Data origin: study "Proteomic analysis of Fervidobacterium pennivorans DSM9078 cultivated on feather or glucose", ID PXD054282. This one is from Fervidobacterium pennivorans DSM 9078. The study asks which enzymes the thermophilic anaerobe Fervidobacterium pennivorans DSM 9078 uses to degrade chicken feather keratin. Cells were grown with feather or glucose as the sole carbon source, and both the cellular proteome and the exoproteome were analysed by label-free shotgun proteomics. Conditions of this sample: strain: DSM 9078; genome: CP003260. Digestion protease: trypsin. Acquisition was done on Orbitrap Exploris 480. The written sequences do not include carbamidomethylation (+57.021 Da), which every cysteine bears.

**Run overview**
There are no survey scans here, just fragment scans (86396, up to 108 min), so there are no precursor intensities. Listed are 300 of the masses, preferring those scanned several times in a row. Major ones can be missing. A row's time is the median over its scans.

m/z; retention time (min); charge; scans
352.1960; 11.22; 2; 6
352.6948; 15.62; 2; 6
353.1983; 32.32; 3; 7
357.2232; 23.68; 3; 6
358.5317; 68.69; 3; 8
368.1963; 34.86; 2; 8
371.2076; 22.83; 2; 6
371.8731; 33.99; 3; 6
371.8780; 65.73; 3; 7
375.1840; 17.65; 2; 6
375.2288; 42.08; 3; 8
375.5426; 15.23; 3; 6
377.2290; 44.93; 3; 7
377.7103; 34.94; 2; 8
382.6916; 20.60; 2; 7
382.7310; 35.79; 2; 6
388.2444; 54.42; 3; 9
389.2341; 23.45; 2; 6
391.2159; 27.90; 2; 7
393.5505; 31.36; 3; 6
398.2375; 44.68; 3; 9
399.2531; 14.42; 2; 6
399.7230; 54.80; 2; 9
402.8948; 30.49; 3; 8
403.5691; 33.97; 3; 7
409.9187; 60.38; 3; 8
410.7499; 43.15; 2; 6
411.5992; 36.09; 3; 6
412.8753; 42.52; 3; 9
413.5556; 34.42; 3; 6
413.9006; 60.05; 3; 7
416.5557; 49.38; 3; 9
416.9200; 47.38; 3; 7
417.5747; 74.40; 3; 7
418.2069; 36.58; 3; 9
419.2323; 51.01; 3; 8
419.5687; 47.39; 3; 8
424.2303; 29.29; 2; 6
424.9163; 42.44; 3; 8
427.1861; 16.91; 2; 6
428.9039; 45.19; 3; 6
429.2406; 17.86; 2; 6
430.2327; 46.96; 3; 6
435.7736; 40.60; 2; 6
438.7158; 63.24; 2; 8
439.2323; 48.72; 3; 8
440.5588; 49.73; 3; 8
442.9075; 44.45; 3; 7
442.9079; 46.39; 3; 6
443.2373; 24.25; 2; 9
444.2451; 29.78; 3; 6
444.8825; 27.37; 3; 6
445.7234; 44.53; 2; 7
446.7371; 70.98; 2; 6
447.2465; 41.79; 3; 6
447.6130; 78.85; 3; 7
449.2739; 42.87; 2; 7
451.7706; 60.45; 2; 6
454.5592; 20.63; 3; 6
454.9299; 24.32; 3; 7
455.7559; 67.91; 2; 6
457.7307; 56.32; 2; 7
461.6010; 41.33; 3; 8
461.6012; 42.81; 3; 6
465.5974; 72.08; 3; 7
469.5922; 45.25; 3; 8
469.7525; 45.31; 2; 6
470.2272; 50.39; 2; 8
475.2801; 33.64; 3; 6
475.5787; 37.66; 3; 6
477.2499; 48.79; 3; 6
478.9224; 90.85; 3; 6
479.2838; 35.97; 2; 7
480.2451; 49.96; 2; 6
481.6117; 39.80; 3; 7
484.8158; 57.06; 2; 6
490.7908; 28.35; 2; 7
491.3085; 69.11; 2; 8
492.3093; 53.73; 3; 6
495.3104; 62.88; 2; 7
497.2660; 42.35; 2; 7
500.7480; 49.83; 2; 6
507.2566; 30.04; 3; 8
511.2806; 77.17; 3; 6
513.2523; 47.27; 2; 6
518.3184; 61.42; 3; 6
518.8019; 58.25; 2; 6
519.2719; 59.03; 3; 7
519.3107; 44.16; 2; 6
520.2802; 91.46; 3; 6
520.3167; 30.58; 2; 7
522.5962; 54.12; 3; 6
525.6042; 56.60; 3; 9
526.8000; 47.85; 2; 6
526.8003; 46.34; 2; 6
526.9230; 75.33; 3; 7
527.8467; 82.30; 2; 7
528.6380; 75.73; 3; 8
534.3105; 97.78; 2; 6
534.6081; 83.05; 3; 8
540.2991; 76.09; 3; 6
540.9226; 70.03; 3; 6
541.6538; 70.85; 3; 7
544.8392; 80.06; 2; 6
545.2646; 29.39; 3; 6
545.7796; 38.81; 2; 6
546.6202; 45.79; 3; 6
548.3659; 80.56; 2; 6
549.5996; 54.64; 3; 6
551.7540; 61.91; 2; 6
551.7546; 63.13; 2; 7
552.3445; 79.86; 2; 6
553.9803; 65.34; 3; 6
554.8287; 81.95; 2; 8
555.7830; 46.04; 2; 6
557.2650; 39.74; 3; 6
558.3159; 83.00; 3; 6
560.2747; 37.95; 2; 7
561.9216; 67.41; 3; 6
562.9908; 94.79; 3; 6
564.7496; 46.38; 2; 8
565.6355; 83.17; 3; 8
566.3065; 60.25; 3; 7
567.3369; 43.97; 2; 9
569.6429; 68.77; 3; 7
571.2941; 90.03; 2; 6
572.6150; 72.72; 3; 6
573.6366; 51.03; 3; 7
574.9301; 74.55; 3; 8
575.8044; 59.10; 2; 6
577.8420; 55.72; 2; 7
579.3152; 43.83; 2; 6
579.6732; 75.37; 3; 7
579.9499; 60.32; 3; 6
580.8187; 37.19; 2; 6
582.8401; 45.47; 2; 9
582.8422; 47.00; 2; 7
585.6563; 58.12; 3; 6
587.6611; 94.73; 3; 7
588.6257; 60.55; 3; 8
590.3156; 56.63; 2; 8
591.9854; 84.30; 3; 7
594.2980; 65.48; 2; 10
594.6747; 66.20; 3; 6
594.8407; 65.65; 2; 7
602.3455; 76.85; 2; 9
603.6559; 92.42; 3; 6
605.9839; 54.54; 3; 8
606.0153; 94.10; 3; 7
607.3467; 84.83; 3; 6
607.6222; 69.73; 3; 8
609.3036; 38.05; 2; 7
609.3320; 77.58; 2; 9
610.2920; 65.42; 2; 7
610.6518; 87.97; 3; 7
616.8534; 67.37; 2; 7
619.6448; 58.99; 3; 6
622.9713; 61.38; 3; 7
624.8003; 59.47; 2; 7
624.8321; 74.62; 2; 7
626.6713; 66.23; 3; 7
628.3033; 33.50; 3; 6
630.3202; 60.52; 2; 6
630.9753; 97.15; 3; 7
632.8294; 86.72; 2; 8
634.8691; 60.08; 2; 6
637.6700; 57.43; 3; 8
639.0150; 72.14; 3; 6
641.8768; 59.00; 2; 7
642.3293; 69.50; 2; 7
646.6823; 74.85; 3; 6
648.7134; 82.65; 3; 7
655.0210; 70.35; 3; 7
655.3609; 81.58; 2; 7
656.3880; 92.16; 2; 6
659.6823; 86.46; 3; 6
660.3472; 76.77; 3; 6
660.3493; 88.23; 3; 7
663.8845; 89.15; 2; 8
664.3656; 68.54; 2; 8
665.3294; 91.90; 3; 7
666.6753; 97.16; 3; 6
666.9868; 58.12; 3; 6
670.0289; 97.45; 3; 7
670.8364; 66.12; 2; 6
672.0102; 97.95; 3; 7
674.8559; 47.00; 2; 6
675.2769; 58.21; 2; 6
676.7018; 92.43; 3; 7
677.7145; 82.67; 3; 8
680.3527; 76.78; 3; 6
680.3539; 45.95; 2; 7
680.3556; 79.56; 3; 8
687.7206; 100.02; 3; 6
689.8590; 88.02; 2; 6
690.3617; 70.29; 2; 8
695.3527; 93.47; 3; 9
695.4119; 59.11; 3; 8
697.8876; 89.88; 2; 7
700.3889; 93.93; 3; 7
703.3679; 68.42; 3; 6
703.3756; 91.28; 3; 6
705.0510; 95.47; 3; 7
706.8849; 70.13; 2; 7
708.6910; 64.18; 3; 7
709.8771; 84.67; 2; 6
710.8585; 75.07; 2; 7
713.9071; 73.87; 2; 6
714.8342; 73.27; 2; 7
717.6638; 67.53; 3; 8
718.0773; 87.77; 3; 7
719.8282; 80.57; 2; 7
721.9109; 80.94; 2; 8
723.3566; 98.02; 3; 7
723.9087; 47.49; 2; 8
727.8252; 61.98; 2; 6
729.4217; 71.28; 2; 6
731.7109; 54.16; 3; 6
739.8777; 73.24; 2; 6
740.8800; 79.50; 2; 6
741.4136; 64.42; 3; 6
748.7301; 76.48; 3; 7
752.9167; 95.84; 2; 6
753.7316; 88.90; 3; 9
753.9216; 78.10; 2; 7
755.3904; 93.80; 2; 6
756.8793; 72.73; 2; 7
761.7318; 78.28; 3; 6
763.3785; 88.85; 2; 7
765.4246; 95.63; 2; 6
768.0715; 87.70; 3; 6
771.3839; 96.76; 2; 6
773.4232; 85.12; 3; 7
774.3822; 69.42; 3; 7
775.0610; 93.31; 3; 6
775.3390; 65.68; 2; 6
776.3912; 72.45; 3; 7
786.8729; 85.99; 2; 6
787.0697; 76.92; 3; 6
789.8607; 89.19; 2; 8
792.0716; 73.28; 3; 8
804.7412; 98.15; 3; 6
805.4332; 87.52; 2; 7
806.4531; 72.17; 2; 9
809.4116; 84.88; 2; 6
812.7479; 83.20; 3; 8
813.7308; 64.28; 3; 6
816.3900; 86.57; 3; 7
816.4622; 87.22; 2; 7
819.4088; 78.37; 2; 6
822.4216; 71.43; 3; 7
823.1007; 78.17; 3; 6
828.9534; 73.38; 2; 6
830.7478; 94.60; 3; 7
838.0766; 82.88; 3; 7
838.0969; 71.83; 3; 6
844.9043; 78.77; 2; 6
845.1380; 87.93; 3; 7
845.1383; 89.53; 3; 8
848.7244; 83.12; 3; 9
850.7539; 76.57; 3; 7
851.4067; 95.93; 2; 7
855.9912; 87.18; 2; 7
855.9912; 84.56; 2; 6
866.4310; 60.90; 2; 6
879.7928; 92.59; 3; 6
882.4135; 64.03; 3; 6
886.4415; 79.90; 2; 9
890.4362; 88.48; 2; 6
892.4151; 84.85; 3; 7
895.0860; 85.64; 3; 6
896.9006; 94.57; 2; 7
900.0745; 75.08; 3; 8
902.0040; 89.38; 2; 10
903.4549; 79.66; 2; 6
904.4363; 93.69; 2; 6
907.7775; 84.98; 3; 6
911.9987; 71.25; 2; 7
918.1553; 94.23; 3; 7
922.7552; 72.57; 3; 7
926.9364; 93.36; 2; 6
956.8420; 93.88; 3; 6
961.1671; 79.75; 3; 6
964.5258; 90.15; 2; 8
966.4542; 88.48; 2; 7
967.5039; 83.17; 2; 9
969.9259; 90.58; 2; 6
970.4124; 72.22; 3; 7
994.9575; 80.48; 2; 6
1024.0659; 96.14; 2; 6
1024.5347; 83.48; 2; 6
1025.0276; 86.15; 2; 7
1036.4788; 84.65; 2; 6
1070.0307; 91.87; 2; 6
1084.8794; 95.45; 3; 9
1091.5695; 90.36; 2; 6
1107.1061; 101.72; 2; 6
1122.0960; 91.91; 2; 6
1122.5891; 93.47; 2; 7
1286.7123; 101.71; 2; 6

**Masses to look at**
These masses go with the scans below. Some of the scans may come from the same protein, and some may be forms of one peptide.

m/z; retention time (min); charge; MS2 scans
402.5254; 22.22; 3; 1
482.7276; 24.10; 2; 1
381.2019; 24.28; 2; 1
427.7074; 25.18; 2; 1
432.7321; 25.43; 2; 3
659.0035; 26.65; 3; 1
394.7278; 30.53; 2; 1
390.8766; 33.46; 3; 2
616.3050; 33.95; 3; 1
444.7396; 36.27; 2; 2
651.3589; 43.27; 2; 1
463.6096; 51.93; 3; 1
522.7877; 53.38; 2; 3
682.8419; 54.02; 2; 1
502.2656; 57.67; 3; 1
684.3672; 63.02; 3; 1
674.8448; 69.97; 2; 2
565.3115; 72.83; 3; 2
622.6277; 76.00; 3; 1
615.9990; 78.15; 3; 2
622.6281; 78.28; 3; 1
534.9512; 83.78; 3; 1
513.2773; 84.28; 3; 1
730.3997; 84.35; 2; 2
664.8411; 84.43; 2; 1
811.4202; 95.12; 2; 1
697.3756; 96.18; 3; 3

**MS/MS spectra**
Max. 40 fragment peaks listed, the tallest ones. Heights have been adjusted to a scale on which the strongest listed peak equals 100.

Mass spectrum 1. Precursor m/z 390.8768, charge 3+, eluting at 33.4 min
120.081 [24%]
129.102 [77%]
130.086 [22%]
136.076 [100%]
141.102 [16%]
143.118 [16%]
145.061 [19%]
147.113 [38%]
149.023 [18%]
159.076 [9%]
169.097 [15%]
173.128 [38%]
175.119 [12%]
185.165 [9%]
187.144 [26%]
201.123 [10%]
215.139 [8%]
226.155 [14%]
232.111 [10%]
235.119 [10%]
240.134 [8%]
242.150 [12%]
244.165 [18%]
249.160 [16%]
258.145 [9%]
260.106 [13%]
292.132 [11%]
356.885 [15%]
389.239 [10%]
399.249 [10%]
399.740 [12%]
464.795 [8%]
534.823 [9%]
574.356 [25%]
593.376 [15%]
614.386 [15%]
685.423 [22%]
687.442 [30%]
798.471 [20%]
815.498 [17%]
Peak labels:
m/z 147.113: y1 +K
m/z 593.376: y5
m/z 129.102: y1-H2O
m/z 130.086: y1-NH3
m/z 249.160: a2
m/z 136.076: imm(Y)
Shortlist:
1. YLDGEPHIVK (tentative, 60%)
2. anything else (tentative, 40%)

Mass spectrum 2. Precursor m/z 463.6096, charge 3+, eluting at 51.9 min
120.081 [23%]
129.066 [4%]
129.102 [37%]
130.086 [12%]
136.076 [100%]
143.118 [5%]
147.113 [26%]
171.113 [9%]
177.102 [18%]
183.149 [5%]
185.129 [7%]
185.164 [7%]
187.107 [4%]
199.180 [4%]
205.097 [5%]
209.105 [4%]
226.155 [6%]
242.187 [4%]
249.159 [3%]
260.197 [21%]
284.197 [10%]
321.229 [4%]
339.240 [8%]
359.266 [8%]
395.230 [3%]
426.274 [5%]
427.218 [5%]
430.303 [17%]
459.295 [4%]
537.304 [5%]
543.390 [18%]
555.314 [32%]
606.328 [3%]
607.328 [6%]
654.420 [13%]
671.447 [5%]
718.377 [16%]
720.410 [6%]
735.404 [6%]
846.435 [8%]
Peak labels:
m/z 147.113: y1 +K
m/z 260.197: y2 +L
m/z 359.266: y3 +V
m/z 430.303: y4 +A
m/z 543.390: y5 +L
m/z 671.447: y6 +Q
m/z 226.155: b2 +KP
m/z 339.240: b3 +I
m/z 426.274: b4 +S
m/z 555.314: b5 +E
m/z 718.377: b6 +Y
m/z 846.435: b7 +Q
m/z 129.102: y1-H2O
m/z 130.086: y1-NH3
m/z 242.187: y2-H2O
m/z 654.420: y6-NH3
m/z 321.229: b3-H2O
m/z 537.304: b5-H2O
m/z 143.118: internal AV-CO
m/z 171.113: internal AV
m/z 185.129: internal LA
m/z 284.197: internal LAV
m/z 427.218: internal PISE
m/z 136.076: imm(Y)
Shortlist:
1. KPISEYQLAVLK (firm, 99%)

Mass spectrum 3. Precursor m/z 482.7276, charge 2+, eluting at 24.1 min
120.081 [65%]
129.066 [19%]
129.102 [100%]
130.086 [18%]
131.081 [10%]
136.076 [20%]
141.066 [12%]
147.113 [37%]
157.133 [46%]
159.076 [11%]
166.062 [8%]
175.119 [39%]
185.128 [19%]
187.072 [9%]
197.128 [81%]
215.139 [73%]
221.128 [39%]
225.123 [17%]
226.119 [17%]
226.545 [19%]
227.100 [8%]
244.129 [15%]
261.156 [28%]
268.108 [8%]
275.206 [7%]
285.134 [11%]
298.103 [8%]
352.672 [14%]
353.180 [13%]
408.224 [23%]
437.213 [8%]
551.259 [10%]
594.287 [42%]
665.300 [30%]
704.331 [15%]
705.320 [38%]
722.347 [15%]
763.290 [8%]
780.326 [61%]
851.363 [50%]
Peak labels:
m/z 175.119: y1 +R
m/z 437.213: y3 +FD
m/z 551.259: y4 +N
m/z 665.300: y5 +N
m/z 780.326: y6 +D
m/z 851.363: y7 +A
m/z 185.128: b2 +LA
m/z 157.133: a2
m/z 120.081: imm(F)
Shortlist:
1. LADNNFDR (firm, 99%)

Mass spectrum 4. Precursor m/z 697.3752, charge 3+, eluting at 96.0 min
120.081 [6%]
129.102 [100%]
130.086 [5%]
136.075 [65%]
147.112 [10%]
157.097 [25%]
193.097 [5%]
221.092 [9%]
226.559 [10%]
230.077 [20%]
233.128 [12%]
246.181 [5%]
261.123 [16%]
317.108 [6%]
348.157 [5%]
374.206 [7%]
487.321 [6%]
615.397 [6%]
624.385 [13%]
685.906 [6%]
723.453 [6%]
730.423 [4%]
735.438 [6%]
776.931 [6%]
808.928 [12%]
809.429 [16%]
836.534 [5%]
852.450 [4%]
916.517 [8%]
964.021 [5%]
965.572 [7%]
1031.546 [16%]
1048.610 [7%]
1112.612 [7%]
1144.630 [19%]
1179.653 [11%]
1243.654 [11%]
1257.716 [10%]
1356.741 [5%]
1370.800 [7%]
Peak labels:
m/z 615.397: y5
m/z 730.423: y6 +D
m/z 916.517: y8 +SV
m/z 1031.546: y9 +D
m/z 1144.630: y10 +I
m/z 1257.716: y11 +I
m/z 1370.800: y12 +L
m/z 685.906: y12^2+
m/z 735.438: y13^2+ +V
m/z 964.021: y18^2+
m/z 221.092: b2 +YG
m/z 193.097: a2
m/z 230.077: internal GGD
m/z 136.075: imm(Y)
Shortlist:
1. YGGDEVVLIIDSVDKNVVR (firm, 99%)
Probably co-isolated: GVNDSPYIMM(ox)ELVHQLVK, 3+, precursor 697.02. Ions: y1 147.112, b2 157.097, y2 246.181, y4 487.321, y5 624.385, y6 723.453, y7 836.534, y8 965.572, y9 1112.612, y10 1243.654, y11 1356.741

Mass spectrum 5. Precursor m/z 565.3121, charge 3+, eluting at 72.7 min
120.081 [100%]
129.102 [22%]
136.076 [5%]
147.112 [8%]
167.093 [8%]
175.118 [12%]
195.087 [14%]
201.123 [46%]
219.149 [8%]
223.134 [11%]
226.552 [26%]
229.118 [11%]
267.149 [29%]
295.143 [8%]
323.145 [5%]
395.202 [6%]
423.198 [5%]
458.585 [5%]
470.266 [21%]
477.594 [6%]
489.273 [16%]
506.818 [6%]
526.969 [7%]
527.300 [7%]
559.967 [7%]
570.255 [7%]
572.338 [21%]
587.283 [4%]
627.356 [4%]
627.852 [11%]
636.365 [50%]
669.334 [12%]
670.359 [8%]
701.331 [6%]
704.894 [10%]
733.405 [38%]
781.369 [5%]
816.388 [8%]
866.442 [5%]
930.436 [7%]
Peak labels:
m/z 175.118: y1 +R
m/z 223.134: y3^2+ +NR
m/z 506.818: y8^2+
m/z 572.338: y9^2+ +M
m/z 636.365: y10^2+ +Q
m/z 704.894: y11^2+ +H
m/z 470.266: y11^3+
m/z 733.405: y12^2+ +G
m/z 489.273: y12^3+
m/z 526.969: y13^3+ +L
m/z 229.118: b2 +DL
m/z 423.198: b4 +GH
m/z 781.369: b7 +QMV
m/z 670.359: y5-NH3
m/z 627.356: y10-H2O^2+
m/z 627.852: y10-NH3^2+
m/z 201.123: a2
m/z 395.202: a4
m/z 323.145: internal GHQ
m/z 527.300: y13^3+ M+1
Shortlist:
1. DLGHQMVLILENRR (firm, 99%)

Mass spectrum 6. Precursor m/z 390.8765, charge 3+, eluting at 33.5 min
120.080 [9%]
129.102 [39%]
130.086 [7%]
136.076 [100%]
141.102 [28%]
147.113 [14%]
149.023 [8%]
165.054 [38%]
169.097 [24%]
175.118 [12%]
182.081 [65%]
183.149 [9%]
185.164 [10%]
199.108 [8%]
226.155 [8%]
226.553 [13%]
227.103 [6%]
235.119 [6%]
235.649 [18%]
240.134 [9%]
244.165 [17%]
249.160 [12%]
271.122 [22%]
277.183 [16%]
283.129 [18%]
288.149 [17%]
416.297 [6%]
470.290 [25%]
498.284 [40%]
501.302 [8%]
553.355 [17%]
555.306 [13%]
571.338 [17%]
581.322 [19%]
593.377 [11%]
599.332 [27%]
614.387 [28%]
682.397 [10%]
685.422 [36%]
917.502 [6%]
Peak labels:
m/z 147.113: y1 +K
m/z 593.377: y5
m/z 129.102: y1-H2O
m/z 130.086: y1-NH3
m/z 249.160: a2
m/z 136.076: imm(Y)
Shortlist:
1. YLDGEPHIVK (tentative, 60%)
2. anything else (tentative, 40%)

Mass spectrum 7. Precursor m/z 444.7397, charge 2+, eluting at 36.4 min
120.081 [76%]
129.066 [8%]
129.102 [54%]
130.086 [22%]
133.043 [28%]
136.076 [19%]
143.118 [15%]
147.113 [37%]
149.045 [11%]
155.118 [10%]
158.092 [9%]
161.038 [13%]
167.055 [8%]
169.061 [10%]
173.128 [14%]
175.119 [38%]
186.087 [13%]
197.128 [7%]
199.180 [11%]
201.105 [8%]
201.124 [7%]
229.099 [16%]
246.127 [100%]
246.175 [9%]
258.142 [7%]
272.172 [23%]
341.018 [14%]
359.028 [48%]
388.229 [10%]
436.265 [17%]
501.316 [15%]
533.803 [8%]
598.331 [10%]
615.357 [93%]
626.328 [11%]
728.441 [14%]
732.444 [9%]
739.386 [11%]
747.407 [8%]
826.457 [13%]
Peak labels:
m/z 175.119: y1 +R
m/z 388.229: y3 +NV
m/z 501.316: y4 +L
m/z 615.357: y5 +N
m/z 728.441: y6 +I
m/z 158.092: y1-NH3
m/z 598.331: y5-NH3
m/z 133.043: a1
m/z 246.127: a2
Shortlist:
1. CINLNVR (firm, 99%)

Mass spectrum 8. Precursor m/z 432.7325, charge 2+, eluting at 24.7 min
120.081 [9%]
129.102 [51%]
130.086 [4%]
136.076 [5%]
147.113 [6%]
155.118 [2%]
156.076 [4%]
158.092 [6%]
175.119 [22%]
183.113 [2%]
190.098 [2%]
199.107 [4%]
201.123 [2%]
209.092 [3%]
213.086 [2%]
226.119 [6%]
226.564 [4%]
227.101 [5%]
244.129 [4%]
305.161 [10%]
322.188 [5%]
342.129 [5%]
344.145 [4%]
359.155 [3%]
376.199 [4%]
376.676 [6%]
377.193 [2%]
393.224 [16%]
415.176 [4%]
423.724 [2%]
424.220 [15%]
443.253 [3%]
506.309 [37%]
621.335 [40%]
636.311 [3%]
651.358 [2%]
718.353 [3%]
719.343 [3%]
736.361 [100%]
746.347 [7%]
Peak labels:
m/z 175.119: y1 +R
m/z 322.188: y2 +F
m/z 393.224: y3 +A
m/z 506.309: y4 +L
m/z 621.335: y5 +D
m/z 736.361: y6 +D
m/z 244.129: b2 +KD
m/z 359.155: b3 +D
m/z 158.092: y1-NH3
m/z 305.161: y2-NH3
m/z 376.199: y3-NH3
m/z 718.353: y6-H2O
m/z 719.343: y6-NH3
m/z 226.119: b2-H2O
m/z 227.101: b2-NH3
m/z 342.129: b3-NH3
m/z 423.724: p-H2O^2+
m/z 424.220: p-NH3^2+
m/z 344.145: internal DDL
m/z 120.081: imm(F)
Shortlist:
1. KDDLAFR (firm, 99%)

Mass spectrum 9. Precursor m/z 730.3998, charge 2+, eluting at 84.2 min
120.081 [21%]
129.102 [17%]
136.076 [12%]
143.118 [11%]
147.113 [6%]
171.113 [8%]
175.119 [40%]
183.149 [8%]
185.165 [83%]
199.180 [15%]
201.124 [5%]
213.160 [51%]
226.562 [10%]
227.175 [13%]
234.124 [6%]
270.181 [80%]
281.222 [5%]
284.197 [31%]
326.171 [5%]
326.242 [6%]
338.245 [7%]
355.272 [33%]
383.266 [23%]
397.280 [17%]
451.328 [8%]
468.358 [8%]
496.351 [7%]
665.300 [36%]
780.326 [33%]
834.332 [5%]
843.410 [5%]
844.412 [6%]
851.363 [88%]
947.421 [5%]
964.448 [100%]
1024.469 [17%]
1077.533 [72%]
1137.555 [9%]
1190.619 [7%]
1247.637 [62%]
Compared with scan 3, the neutral mass is about 495.34 Da heavier. Shared peaks include that scan's y1, y5, y6 and y7.
Peak labels:
m/z 175.119: y1 +R
m/z 665.300: y5
m/z 780.326: y6 +D
m/z 851.363: y7 +A
m/z 964.448: y8 +L
m/z 1077.533: y9 +L
m/z 1190.619: y10 +L
m/z 1247.637: y11 +G
m/z 213.160: b2 +LV
m/z 270.181: b3 +G
m/z 383.266: b4 +L
m/z 496.351: b5 +L
m/z 834.332: y7-NH3
m/z 947.421: y8-NH3
m/z 185.165: a2
m/z 355.272: a4
m/z 468.358: a5
m/z 143.118: internal GL-CO
m/z 171.113: internal GL
m/z 199.180: internal LL-CO
m/z 227.175: internal LL
m/z 284.197: internal GLL
m/z 397.280: internal GLLL
m/z 120.081: imm(F)
Shortlist:
1. LVGLLLADNNFDR (firm, 99%)

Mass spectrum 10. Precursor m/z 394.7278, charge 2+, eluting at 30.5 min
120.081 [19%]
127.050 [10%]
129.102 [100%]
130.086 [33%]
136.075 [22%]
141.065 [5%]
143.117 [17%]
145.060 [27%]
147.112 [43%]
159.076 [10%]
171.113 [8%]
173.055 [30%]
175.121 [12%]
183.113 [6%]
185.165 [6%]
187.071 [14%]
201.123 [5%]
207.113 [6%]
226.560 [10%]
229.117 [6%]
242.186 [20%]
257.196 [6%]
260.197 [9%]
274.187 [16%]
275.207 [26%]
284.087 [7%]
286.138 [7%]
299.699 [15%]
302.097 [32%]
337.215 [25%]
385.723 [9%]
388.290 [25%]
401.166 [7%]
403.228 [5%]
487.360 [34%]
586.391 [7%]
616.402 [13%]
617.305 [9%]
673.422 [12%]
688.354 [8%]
Peak labels:
m/z 147.112: y1 +K
m/z 275.207: y2 +K
m/z 388.290: y3 +L
m/z 487.360: y4 +V
m/z 616.402: y5 +E
m/z 173.055: b2 +GD
m/z 302.097: b3 +E
m/z 401.166: b4 +V
m/z 129.102: y1-H2O
m/z 130.086: y1-NH3
m/z 257.196: y2-H2O
m/z 299.699: y5-H2O^2+
m/z 284.087: b3-H2O
m/z 145.060: a2
m/z 385.723: p-H2O^2+
m/z 201.123: internal EV-CO
m/z 229.117: internal EV
m/z 242.186: internal LK
Shortlist:
1. GDEVLKK (firm, 98%)

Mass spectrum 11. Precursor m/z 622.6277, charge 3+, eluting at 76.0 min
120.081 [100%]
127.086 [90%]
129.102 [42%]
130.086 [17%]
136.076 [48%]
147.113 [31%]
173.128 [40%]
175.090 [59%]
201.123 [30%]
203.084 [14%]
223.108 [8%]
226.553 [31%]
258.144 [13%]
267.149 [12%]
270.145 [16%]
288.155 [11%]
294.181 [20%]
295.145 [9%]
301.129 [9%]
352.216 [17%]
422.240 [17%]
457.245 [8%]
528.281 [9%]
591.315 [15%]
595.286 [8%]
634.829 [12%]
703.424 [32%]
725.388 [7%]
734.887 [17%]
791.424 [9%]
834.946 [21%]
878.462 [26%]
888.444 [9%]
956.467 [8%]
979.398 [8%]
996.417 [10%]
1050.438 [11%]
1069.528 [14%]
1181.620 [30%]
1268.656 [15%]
Peak labels:
m/z 147.113: y1 +K
m/z 422.240: y3 +FQ
m/z 1069.528: y9
m/z 203.084: b2 +AM
m/z 129.102: y1-H2O
m/z 130.086: y1-NH3
m/z 258.144: y2-NH3
m/z 595.286: y10-NH3^2+
m/z 175.090: a2
m/z 120.081: imm(F)
m/z 136.076: imm(Y)
Shortlist:
1. AMFFYHTDGQFVFQK (good, 90%)

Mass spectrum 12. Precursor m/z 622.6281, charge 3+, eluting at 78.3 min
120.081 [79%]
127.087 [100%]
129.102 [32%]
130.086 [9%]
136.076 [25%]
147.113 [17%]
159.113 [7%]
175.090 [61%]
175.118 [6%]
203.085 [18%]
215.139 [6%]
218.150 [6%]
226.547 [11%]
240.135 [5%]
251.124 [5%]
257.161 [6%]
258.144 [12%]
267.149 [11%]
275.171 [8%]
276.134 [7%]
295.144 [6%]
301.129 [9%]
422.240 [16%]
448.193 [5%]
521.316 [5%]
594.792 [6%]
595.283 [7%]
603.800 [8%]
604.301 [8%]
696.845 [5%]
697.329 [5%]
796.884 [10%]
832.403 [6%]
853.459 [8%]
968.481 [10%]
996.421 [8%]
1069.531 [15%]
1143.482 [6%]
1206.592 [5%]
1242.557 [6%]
The same precursor as scan 11, but 2 min later. The peaks in common include scan 11's b2, y1, y3 and y9.
Peak labels:
m/z 147.113: y1 +K
m/z 275.171: y2 +Q
m/z 422.240: y3 +F
m/z 853.459: y7
m/z 968.481: y8 +D
m/z 1069.531: y9 +T
m/z 1206.592: y10 +H
m/z 603.800: y10^2+
m/z 832.403: y13^2+ +FFY
m/z 203.085: b2 +AM
m/z 129.102: y1-H2O
m/z 130.086: y1-NH3
m/z 257.161: y2-H2O
m/z 258.144: y2-NH3
m/z 594.792: y10-H2O^2+
m/z 595.283: y10-NH3^2+
m/z 175.090: a2
m/z 267.149: internal FF-CO
m/z 276.134: internal QF
m/z 295.144: internal FF
m/z 301.129: internal YH
m/z 120.081: imm(F)
m/z 136.076: imm(Y)
m/z 604.301: y10^2+ M+1
Shortlist:
1. AMFFYHTDGQFVFQK (firm, 99%)

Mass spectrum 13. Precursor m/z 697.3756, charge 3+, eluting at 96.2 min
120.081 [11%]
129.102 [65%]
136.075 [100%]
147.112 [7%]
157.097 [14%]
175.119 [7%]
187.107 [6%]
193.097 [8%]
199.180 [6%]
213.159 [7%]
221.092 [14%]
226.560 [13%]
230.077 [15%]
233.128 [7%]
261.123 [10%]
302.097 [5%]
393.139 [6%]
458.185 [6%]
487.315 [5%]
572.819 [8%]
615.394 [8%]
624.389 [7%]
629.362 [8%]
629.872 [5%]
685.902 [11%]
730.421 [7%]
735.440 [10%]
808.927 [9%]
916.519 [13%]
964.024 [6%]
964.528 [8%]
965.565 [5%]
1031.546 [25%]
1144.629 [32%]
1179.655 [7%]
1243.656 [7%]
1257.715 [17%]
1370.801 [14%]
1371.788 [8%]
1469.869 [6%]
The same precursor as scan 4 and at about the same time. Shared peaks include scan 4's y8, y9, y10, y11, y12, y12^2+, y13^2+ and y18^2+.
Peak labels:
m/z 175.119: y1 +R
m/z 615.394: y5
m/z 730.421: y6 +D
m/z 916.519: y8 +SV
m/z 1031.546: y9 +D
m/z 1144.629: y10 +I
m/z 572.819: y10^2+
m/z 1257.715: y11 +I
m/z 629.362: y11^2+
m/z 1370.801: y12 +L
m/z 685.902: y12^2+
m/z 1469.869: y13 +V
m/z 735.440: y13^2+
m/z 964.024: y18^2+
m/z 221.092: b2 +YG
m/z 393.139: b4 +GD
m/z 193.097: a2
m/z 187.107: internal SV
m/z 213.159: internal VL
m/z 230.077: internal GGD
m/z 302.097: internal GDE
m/z 136.075: imm(Y)
m/z 964.528: y18^2+ M+1
Shortlist:
1. YGGDEVVLIIDSVDKNVVR (firm, 99%)

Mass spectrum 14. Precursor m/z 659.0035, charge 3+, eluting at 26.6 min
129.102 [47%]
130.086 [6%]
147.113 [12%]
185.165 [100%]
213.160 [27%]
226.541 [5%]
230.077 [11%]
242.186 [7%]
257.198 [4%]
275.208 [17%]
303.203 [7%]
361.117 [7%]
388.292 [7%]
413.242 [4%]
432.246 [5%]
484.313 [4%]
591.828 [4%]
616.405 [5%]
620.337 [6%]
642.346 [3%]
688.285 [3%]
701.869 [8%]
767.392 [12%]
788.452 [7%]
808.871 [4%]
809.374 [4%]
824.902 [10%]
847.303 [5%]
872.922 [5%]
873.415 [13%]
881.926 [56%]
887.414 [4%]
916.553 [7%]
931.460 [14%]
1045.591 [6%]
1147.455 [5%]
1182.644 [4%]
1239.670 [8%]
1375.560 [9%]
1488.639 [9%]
Compared with scan 10, this peptide measures about 1186.55 Da heavier. The peaks in common include that scan's y1, y2, y3 and y5. Moved by the same mass: that scan's b3 to 1488.639 (b13 here).
Peak labels:
m/z 147.113: y1 +K
m/z 275.208: y2 +K
m/z 388.292: y3 +L
m/z 616.405: y5 +EV
m/z 788.452: y7 +GD
m/z 916.553: y8 +K
m/z 1045.591: y9 +E
m/z 1182.644: y10 +H
m/z 591.828: y10^2+
m/z 1239.670: y11 +G
m/z 620.337: y11^2+
m/z 701.869: y12^2+ +Y
m/z 767.392: y13^2+ +M
m/z 824.902: y14^2+ +D
m/z 881.926: y15^2+ +N
m/z 931.460: y16^2+ +V
m/z 213.160: b2 +LV
m/z 1488.639: b13
m/z 129.102: y1-H2O
m/z 130.086: y1-NH3
m/z 257.198: y2-H2O
m/z 872.922: y15-H2O^2+
m/z 873.415: y15-NH3^2+
m/z 185.165: a2
m/z 230.077: internal ND
m/z 242.186: internal LK
m/z 361.117: internal NDM
Shortlist:
1. LVNDMYGHEKGDEVLKK (firm, 99%)

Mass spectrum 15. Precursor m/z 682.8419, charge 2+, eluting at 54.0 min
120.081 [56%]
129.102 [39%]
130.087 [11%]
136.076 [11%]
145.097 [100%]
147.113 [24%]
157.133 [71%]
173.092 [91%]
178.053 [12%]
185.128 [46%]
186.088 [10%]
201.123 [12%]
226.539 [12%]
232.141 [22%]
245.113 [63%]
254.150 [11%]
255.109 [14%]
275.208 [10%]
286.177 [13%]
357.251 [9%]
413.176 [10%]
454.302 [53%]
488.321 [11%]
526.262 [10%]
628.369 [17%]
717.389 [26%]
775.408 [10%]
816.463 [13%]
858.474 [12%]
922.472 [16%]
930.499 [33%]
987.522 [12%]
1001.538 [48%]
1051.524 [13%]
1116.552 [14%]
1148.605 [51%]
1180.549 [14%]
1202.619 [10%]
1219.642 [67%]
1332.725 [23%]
Peak labels:
m/z 147.113: y1 +K
m/z 357.251: y3 +PL
m/z 454.302: y4 +P
m/z 628.369: y6 +SS
m/z 775.408: y7 +M(ox)
m/z 922.472: y8 +F
m/z 1051.524: y9 +E
m/z 526.262: y9^2+
m/z 1180.549: y10 +E
m/z 185.128: b2 +AL
m/z 129.102: y1-H2O
m/z 130.087: y1-NH3
m/z 858.474: y8-CH4SO
m/z 987.522: y9-CH4SO
m/z 157.133: a2
m/z 286.177: a3
m/z 120.081: imm(F)
Shortlist:
1. ALEEFM(ox)SSPPLK (firm, 99%)
Probably co-isolated: TALSANGTIAFANVNDNVKK, 3+, precursor 683.36. Ions: b2 173.092, y2 275.208, y4 488.321, y6 717.389, y7 816.463, y8 930.499, y9 1001.538, y10 1148.605, y11 1219.642, y12 1332.725

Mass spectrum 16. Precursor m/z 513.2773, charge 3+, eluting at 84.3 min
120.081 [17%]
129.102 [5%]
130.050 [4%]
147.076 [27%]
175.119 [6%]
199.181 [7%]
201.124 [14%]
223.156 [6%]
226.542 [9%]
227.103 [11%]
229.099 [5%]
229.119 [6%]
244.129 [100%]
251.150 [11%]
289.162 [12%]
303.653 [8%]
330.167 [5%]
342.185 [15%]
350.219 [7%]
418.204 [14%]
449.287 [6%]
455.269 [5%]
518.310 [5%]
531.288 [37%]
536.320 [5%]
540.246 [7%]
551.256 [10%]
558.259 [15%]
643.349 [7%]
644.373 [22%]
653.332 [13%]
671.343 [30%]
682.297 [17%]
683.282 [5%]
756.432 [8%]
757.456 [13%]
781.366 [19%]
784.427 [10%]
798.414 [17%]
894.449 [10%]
Compared with scan 5, the neutral mass is about 156.10 Da lighter. Shared peaks include that scan's b2, b7 and y1.
Peak labels:
m/z 175.119: y1 +R
m/z 289.162: y2 +N
m/z 418.204: y3 +E
m/z 531.288: y4 +L
m/z 644.373: y5 +I
m/z 757.456: y6 +L
m/z 229.119: b2 +DL
m/z 551.256: b5 +GHQ
m/z 682.297: b6 +M
m/z 781.366: b7 +V
m/z 894.449: b8 +L
m/z 201.124: a2
Shortlist:
1. DLGHQMVLILENR (firm, 99%)

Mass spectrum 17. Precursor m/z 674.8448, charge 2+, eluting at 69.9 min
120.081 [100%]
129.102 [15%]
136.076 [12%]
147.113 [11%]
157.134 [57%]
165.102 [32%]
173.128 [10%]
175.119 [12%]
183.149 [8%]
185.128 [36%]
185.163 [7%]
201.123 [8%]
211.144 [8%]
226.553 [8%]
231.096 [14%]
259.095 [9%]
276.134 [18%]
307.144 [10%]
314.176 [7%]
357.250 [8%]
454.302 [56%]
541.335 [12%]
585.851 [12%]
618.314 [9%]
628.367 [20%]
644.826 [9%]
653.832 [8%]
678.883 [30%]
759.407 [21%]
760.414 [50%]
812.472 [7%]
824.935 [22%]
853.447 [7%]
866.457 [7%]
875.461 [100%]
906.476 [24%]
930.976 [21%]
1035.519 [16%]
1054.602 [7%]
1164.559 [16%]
Compared with scan 15, the neutral mass is about 15.99 Da lighter. Recurring here: that scan's b2, y1, y3, y4 and y6. Moved by the same mass: scan 15's y7 to 759.407, y8 to 906.476, y9 to 1035.519, y10 to 1164.559.
Peak labels:
m/z 147.113: y1 +K
m/z 357.250: y3 +PL
m/z 454.302: y4 +P
m/z 541.335: y5 +S
m/z 628.367: y6 +S
m/z 759.407: y7 +M
m/z 906.476: y8 +F
m/z 1035.519: y9 +E
m/z 1164.559: y10 +E
m/z 185.128: b2 +AL
m/z 129.102: y1-H2O
m/z 157.134: a2
m/z 183.149: internal PL-CO
m/z 211.144: internal PL
m/z 120.081: imm(F)
Shortlist:
1. ALEEFMSSPPLK (firm, 99%)

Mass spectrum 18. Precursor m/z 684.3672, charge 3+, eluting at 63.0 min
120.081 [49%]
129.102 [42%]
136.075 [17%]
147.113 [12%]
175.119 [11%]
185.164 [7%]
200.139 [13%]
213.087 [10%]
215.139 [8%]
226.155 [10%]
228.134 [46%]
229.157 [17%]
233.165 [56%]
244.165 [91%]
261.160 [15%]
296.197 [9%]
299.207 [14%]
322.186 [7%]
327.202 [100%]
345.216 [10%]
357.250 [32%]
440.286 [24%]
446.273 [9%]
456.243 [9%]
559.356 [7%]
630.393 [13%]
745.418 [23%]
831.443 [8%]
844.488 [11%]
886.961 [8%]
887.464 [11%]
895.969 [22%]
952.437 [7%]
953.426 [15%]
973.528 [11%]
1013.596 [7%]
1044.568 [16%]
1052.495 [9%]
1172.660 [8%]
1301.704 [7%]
Peak labels:
m/z 175.119: y1 +R
m/z 446.273: y4 +TGL
m/z 559.356: y5 +L
m/z 630.393: y6 +A
m/z 745.418: y7 +D
m/z 844.488: y8 +V
m/z 973.528: y9 +E
m/z 1044.568: y10 +A
m/z 1172.660: y11 +K
m/z 1301.704: y12 +E
m/z 831.443: y15^2+ +TMK
m/z 895.969: y16^2+ +E
m/z 261.160: b2 +FI
m/z 886.961: y16-H2O^2+
m/z 887.464: y16-NH3^2+
m/z 233.165: a2
m/z 120.081: imm(F)
Shortlist:
1. FIETMKEKAEVDALTGLR (firm, 99%)

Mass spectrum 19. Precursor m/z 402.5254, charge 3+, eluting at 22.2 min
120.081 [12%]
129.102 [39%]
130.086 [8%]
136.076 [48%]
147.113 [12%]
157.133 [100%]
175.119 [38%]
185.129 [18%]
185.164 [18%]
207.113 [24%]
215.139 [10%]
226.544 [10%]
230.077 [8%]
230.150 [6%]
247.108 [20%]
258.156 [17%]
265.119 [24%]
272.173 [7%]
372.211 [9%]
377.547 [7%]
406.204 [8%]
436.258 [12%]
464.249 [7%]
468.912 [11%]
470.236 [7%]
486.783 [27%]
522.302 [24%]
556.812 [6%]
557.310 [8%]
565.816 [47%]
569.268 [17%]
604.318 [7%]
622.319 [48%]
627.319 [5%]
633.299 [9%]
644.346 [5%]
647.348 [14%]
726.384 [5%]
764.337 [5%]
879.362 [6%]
Compared with scan 14, this peptide measures about 769.43 Da lighter. Recurring here: that scan's y1. Shifted by that mass, divided by the ion's charge: scan 14's y10^2+ to 207.113 (y3^2+ here), y11 to 470.236 (y4 here).
Peak labels:
m/z 147.113: y1 +K
m/z 207.113: y3^2+ +HE
m/z 470.236: y4 +G
m/z 633.299: y5 +Y
m/z 764.337: y6 +M
m/z 879.362: y7 +D
m/z 129.102: y1-H2O
m/z 130.086: y1-NH3
m/z 185.164: a2
m/z 136.076: imm(Y)
Shortlist:
1. LVNDMYGHEK (firm, 99%)

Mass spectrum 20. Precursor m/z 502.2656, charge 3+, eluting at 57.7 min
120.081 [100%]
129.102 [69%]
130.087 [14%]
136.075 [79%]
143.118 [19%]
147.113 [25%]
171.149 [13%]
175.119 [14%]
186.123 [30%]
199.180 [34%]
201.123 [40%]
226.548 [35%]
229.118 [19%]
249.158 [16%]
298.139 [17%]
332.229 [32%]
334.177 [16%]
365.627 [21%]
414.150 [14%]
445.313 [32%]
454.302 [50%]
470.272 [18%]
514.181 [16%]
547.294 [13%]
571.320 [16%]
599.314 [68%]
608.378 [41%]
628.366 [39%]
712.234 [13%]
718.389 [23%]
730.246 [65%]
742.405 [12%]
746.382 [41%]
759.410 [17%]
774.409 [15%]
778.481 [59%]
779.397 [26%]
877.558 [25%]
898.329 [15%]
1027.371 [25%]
Relative to scan 17, this peptide measures about 156.10 Da heavier. Shared peaks include scan 17's y1, y4, y6 and y7.
Peak labels:
m/z 147.113: y1 +K
m/z 454.302: y4 +PPL
m/z 628.366: y6 +SS
m/z 759.410: y7 +M
m/z 470.272: b4
m/z 599.314: b5 +E
m/z 746.382: b6 +F
m/z 129.102: y1-H2O
m/z 130.087: y1-NH3
m/z 571.320: a5
m/z 718.389: a6
m/z 120.081: imm(F)
Shortlist:
1. RALEEFMSSPPLK (firm, 99%)

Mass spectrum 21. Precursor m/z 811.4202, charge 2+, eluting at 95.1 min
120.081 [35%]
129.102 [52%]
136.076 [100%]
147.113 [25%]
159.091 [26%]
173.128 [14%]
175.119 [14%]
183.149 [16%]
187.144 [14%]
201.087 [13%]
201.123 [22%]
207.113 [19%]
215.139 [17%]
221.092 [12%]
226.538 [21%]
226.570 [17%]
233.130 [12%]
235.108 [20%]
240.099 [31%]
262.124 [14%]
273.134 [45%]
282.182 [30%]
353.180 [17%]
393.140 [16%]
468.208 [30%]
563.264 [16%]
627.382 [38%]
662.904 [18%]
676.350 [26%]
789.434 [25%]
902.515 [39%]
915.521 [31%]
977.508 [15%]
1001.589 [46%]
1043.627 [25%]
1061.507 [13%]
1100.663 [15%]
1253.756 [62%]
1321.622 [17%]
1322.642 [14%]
Relative to scan 4, the neutral mass is about 468.28 Da lighter. The peaks in common include scan 4's b2. Shifted by that mass: scan 4's y9 to 563.264 (y5 here), y10 to 676.350 (y6 here), y11 to 789.434 (y7 here), y12 to 902.515 (y8 here).
Peak labels:
m/z 147.113: y1 +K
m/z 563.264: y5
m/z 676.350: y6 +I
m/z 789.434: y7 +I
m/z 902.515: y8 +L
m/z 1001.589: y9 +V
m/z 1100.663: y10 +V
m/z 221.092: b2 +YG
m/z 393.140: b4 +GD
m/z 129.102: y1-H2O
m/z 136.076: imm(Y)
Shortlist:
1. YGGDEVVLIIDSVDK (firm, 99%)

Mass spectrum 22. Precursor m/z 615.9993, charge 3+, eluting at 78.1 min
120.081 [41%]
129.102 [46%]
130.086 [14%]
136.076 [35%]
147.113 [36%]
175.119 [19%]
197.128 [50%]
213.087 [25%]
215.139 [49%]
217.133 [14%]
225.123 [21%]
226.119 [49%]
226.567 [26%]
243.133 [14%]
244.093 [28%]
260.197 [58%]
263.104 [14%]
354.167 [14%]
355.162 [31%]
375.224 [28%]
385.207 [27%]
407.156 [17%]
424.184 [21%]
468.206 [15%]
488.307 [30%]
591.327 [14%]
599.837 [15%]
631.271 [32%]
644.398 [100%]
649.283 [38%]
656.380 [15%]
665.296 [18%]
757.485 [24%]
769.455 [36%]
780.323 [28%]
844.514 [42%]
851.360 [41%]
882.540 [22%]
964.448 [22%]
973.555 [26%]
Relative to scan 9, the neutral mass is about 386.19 Da heavier. Recurring here: scan 9's y1, y5, y6, y7 and y8. Shifted by that mass: scan 9's b3 to 656.380 (b7 here), b4 to 769.455 (b8 here), b5 to 882.540 (b9 here).
Peak labels:
m/z 175.119: y1 +R
m/z 665.296: y5
m/z 780.323: y6 +D
m/z 851.360: y7 +A
m/z 964.448: y8 +L
m/z 656.380: b7
m/z 769.455: b8 +L
m/z 882.540: b9 +L
m/z 120.081: imm(F)
Shortlist:
1. SGNKLVGLLLADNNFDR (good, 90%)

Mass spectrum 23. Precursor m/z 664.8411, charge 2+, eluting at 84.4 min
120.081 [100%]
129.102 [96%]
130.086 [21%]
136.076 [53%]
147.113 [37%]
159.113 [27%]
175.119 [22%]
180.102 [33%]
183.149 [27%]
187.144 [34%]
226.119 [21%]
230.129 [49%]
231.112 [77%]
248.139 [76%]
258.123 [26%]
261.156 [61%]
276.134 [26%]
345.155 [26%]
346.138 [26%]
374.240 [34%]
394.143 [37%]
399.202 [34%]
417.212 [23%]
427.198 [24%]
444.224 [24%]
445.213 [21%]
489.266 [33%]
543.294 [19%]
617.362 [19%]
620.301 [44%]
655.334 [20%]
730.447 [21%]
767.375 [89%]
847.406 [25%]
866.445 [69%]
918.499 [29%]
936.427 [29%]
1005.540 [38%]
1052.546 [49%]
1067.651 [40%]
Peak labels:
m/z 147.113: y1 +K
m/z 261.156: y2 +N
m/z 374.240: y3 +L
m/z 489.266: y4 +D
m/z 620.301: y5 +M
m/z 767.375: y6 +F
m/z 866.445: y7 +V
m/z 1052.546: y9 +SV
m/z 276.134: b2 +QF
m/z 129.102: y1-H2O
m/z 130.086: y1-NH3
m/z 258.123: b2-H2O
m/z 345.155: b3-H2O
m/z 346.138: b3-NH3
m/z 444.224: b4-H2O
m/z 445.213: b4-NH3
m/z 543.294: b5-H2O
m/z 936.427: b8-H2O
m/z 248.139: a2
m/z 655.334: p-H2O^2+
m/z 394.143: internal FMD
m/z 120.081: imm(F)
Shortlist:
1. QFSVVFMDLNK as its M+1 isotope (firm, 99%)

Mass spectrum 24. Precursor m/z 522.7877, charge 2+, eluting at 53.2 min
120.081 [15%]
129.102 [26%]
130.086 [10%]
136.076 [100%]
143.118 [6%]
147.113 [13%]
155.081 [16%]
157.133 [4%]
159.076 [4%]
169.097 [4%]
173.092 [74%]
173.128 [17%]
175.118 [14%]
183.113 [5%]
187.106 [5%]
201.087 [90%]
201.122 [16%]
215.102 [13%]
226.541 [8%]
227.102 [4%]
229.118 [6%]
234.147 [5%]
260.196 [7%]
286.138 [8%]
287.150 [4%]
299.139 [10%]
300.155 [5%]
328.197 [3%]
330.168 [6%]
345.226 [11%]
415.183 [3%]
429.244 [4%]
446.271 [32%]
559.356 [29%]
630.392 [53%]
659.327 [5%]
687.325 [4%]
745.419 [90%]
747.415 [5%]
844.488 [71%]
Relative to scan 18, the neutral mass is about 1006.52 Da lighter. Shared peaks include that scan's y1, y4, y5, y6, y7 and y8.
Peak labels:
m/z 175.118: y1 +R
m/z 345.226: y3 +GL
m/z 446.271: y4 +T
m/z 559.356: y5 +L
m/z 630.392: y6 +A
m/z 745.419: y7 +D
m/z 844.488: y8 +V
m/z 201.087: b2 +AE
m/z 300.155: b3 +V
m/z 415.183: b4 +D
m/z 328.197: y3-NH3
m/z 429.244: y4-NH3
m/z 173.092: a2
m/z 159.076: internal TG
m/z 187.106: internal VD-CO
m/z 201.122: internal EV-CO
m/z 215.102: internal VD
m/z 229.118: internal EV
m/z 286.138: internal VDA
Shortlist:
1. AEVDALTGLR (firm, 99%)

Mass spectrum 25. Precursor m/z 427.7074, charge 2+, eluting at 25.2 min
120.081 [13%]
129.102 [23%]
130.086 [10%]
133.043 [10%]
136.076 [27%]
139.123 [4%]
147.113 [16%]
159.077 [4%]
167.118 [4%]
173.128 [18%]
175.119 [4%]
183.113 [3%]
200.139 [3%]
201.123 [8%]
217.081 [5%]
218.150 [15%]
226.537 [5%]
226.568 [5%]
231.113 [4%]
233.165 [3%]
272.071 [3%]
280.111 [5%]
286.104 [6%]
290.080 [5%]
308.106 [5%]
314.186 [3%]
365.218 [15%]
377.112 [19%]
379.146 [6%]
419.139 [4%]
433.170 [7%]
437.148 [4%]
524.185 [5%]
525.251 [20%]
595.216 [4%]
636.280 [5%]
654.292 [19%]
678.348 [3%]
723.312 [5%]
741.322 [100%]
Peak labels:
m/z 147.113: y1 +K
m/z 218.150: y2 +A
m/z 365.218: y3 +F
m/z 525.251: y4 +C
m/z 654.292: y5 +E
m/z 741.322: y6 +S
m/z 201.123: b2 +IS
m/z 129.102: y1-H2O
m/z 130.086: y1-NH3
m/z 200.139: y2-H2O
m/z 636.280: y5-H2O
m/z 723.312: y6-H2O
m/z 183.113: b2-H2O
m/z 173.128: a2
m/z 217.081: internal SE
m/z 272.071: internal EC-H2O
m/z 280.111: internal CF-CO
m/z 290.080: internal EC
m/z 308.106: internal CF
m/z 377.112: internal SEC
m/z 379.146: internal CFA
m/z 419.139: internal ECF-H2O
m/z 437.148: internal ECF
m/z 524.185: internal SECF
m/z 120.081: imm(F)
m/z 133.043: imm(C(cam))
Shortlist:
1. ISECFAK (firm, 99%)

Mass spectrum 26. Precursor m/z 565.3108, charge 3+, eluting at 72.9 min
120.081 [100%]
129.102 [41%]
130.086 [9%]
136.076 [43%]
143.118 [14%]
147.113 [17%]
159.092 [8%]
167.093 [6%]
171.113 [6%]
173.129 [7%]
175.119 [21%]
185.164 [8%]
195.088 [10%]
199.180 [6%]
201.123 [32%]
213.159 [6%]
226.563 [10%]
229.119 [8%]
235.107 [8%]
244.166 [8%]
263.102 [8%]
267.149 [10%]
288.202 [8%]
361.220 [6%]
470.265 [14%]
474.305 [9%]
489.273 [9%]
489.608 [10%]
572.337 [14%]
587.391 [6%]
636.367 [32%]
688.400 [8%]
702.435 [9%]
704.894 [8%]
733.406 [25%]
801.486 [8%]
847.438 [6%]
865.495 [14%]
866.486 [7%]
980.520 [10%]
The same precursor as scan 5 and at about the same time. The peaks in common include that scan's b2, y1, y9^2+, y10^2+, y11^2+, y11^3+, y12^2+ and y12^3+.
Peak labels:
m/z 175.119: y1 +R
m/z 572.337: y9^2+
m/z 636.367: y10^2+ +Q
m/z 704.894: y11^2+ +H
m/z 470.265: y11^3+
m/z 733.406: y12^2+ +G
m/z 489.273: y12^3+
m/z 229.119: b2 +DL
m/z 201.123: a2
m/z 489.608: y12^3+ M+1
Shortlist:
1. DLGHQMVLILENRR (good, 90%)

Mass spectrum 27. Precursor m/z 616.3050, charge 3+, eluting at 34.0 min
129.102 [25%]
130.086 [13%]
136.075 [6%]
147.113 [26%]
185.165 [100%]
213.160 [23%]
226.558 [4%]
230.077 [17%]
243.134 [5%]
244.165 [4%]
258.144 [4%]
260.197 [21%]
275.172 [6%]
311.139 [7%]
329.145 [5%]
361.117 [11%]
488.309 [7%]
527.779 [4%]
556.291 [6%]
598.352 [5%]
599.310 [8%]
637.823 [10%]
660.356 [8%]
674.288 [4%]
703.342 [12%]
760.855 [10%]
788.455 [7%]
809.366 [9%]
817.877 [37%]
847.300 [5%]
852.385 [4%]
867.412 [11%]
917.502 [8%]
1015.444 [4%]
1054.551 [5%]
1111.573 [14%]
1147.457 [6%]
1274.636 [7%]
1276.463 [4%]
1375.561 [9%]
Relative to scan 14, the neutral mass is about 128.10 Da lighter. Shared peaks include scan 14's b2 and y1. Shifted by that mass: that scan's y3 to 260.197 (y2 here), y5 to 488.309 (y4 here), y7 to 660.356 (y6 here), y8 to 788.455 (y7 here), y9 to 917.502 (y8 here).
Peak labels:
m/z 147.113: y1 +K
m/z 260.197: y2 +L
m/z 488.309: y4 +EV
m/z 660.356: y6 +GD
m/z 788.455: y7 +K
m/z 917.502: y8 +E
m/z 1054.551: y9 +H
m/z 527.779: y9^2+
m/z 1111.573: y10 +G
m/z 556.291: y10^2+
m/z 1274.636: y11 +Y
m/z 637.823: y11^2+
m/z 703.342: y12^2+ +M
m/z 760.855: y13^2+ +D
m/z 817.877: y14^2+ +N
m/z 867.412: y15^2+ +V
m/z 213.160: b2 +LV
m/z 129.102: y1-H2O
m/z 130.086: y1-NH3
m/z 809.366: y14-NH3^2+
m/z 185.165: a2
m/z 230.077: internal ND
m/z 258.144: internal EK
m/z 329.145: internal VND
m/z 361.117: internal NDM
m/z 136.075: imm(Y)
Shortlist:
1. LVNDMYGHEKGDEVLK (firm, 99%)

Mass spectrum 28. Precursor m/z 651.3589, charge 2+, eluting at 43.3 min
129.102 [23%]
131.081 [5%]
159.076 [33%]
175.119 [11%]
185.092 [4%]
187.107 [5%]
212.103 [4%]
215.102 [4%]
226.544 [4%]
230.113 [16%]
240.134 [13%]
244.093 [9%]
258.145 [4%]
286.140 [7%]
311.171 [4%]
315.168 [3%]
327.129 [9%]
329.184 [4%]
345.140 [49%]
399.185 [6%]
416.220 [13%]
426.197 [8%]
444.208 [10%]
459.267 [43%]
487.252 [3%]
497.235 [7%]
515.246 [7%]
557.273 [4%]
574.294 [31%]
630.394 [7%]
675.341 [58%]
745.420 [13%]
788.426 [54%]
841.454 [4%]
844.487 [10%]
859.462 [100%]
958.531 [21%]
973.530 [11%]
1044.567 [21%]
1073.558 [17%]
Compared with scan 24, the neutral mass is about 257.14 Da heavier. Shared peaks include that scan's y1, y6, y7 and y8.
Peak labels:
m/z 175.119: y1 +R
m/z 630.394: y6
m/z 745.420: y7 +D
m/z 844.487: y8 +V
m/z 973.530: y9 +E
m/z 1044.567: y10 +A
m/z 258.145: b2 +EK
m/z 329.184: b3 +A
m/z 240.134: b2-H2O
m/z 311.171: b3-H2O
Shortlist:
1. EKAEVDALTGLR (good, 90%)

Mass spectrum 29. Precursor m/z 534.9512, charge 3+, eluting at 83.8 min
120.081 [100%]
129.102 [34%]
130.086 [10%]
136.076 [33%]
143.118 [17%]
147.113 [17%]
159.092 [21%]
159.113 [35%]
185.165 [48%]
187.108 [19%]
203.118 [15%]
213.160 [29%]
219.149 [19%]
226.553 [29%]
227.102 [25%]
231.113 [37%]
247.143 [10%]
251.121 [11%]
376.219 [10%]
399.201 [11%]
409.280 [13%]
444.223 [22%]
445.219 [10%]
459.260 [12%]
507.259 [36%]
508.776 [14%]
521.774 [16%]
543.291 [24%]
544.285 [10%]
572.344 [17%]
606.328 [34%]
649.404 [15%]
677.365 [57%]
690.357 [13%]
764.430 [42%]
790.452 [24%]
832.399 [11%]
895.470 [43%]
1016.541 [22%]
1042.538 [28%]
Peak labels:
m/z 147.113: y1 +K
m/z 649.404: y5
m/z 764.430: y6 +D
m/z 895.470: y7 +M
m/z 1042.538: y8 +F
m/z 521.774: y8^2+
m/z 129.102: y1-H2O
m/z 130.086: y1-NH3
m/z 444.223: b4-H2O
m/z 543.291: b5-H2O
m/z 690.357: b6-H2O
m/z 120.081: imm(F)
Shortlist:
1. QFSVVFMDLNKFK (good, 90%)

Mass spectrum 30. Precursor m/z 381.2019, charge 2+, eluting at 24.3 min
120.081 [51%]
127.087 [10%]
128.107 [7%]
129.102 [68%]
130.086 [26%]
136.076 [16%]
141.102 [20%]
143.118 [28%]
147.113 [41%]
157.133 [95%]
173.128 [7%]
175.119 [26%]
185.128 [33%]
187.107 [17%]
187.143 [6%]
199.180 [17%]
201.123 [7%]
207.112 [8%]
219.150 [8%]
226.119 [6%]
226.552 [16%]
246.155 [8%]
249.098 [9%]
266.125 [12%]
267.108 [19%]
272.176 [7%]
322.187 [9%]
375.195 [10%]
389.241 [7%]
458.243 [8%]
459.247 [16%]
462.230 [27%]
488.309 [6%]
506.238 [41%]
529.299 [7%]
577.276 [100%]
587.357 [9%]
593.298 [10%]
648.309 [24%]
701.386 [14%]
Peak labels: no assignments
Shortlist: not identified

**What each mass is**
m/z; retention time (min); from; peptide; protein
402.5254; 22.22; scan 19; LVNDMYGHEK; Diguanylate cyclase (GGDEF) domain-containing protein (H9UCK9)
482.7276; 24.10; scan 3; LADNNFDR; Diguanylate cyclase (GGDEF) domain-containing protein (H9UCK9)
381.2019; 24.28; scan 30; unknown; -
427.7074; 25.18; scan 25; ISECFAK; Diguanylate cyclase (GGDEF) domain-containing protein (H9UCK9)
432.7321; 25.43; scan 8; KDDLAFR; Diguanylate cyclase (GGDEF) domain-containing protein (H9UCK9)
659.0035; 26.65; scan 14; LVNDMYGHEKGDEVLKK; Diguanylate cyclase (GGDEF) domain-containing protein (H9UCK9)
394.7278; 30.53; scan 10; GDEVLKK; Diguanylate cyclase (GGDEF) domain-containing protein (H9UCK9)
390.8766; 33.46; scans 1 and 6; YLDGEPHIVK (uncertain); Diguanylate cyclase (GGDEF) domain-containing protein (H9UCK9), if the peptide is right
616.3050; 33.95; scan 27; LVNDMYGHEKGDEVLK; Diguanylate cyclase (GGDEF) domain-containing protein (H9UCK9)
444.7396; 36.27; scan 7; CINLNVR; Diguanylate cyclase (GGDEF) domain-containing protein (H9UCK9)
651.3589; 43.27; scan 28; EKAEVDALTGLR; Diguanylate cyclase (GGDEF) domain-containing protein (H9UCK9)
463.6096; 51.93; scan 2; KPISEYQLAVLK; Diguanylate cyclase (GGDEF) domain-containing protein (H9UCK9)
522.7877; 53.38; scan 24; AEVDALTGLR; Diguanylate cyclase (GGDEF) domain-containing protein (H9UCK9)
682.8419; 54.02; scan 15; ALEEFM(ox)SSPPLK; Diguanylate cyclase (GGDEF) domain-containing protein (H9UCK9)
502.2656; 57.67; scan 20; RALEEFMSSPPLK; Diguanylate cyclase (GGDEF) domain-containing protein (H9UCK9)
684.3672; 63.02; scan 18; FIETMKEKAEVDALTGLR; Diguanylate cyclase (GGDEF) domain-containing protein (H9UCK9)
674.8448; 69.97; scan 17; ALEEFMSSPPLK; Diguanylate cyclase (GGDEF) domain-containing protein (H9UCK9)
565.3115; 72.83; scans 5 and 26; DLGHQMVLILENRR; Diguanylate cyclase (GGDEF) domain-containing protein (H9UCK9)
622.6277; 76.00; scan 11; AMFFYHTDGQFVFQK; Diguanylate cyclase (GGDEF) domain-containing protein (H9UCK9)
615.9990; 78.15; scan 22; SGNKLVGLLLADNNFDR; Diguanylate cyclase (GGDEF) domain-containing protein (H9UCK9)
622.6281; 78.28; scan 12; AMFFYHTDGQFVFQK; Diguanylate cyclase (GGDEF) domain-containing protein (H9UCK9)
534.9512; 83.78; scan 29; QFSVVFMDLNKFK; Diguanylate cyclase (GGDEF) domain-containing protein (H9UCK9)
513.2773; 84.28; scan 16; DLGHQMVLILENR; Diguanylate cyclase (GGDEF) domain-containing protein (H9UCK9)
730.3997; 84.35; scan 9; LVGLLLADNNFDR; Diguanylate cyclase (GGDEF) domain-containing protein (H9UCK9)
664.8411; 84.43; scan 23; QFSVVFMDLNK as its M+1 isotope; Diguanylate cyclase (GGDEF) domain-containing protein (H9UCK9)
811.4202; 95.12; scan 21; YGGDEVVLIIDSVDK; Diguanylate cyclase (GGDEF) domain-containing protein (H9UCK9)
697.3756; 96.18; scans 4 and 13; YGGDEVVLIIDSVDKNVVR; Diguanylate cyclase (GGDEF) domain-containing protein (H9UCK9)

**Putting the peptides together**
- Scans 2, 3, 4, 5, 7, 8, 9, 10, 11, 12, 13, 14, 15, 16, 17, 18, 19, 20, 21, 22, 23, 24, 25, 26, 27, 28 and 29: 23 peptides of Diguanylate cyclase (GGDEF) domain-containing protein (Ferpe_1152, H9UCK9). These scans cover residues 476-490, 579-639, 642-684, 688-720 and 726-732 of its 773 residues. Scans 1 and 6 may belong here too.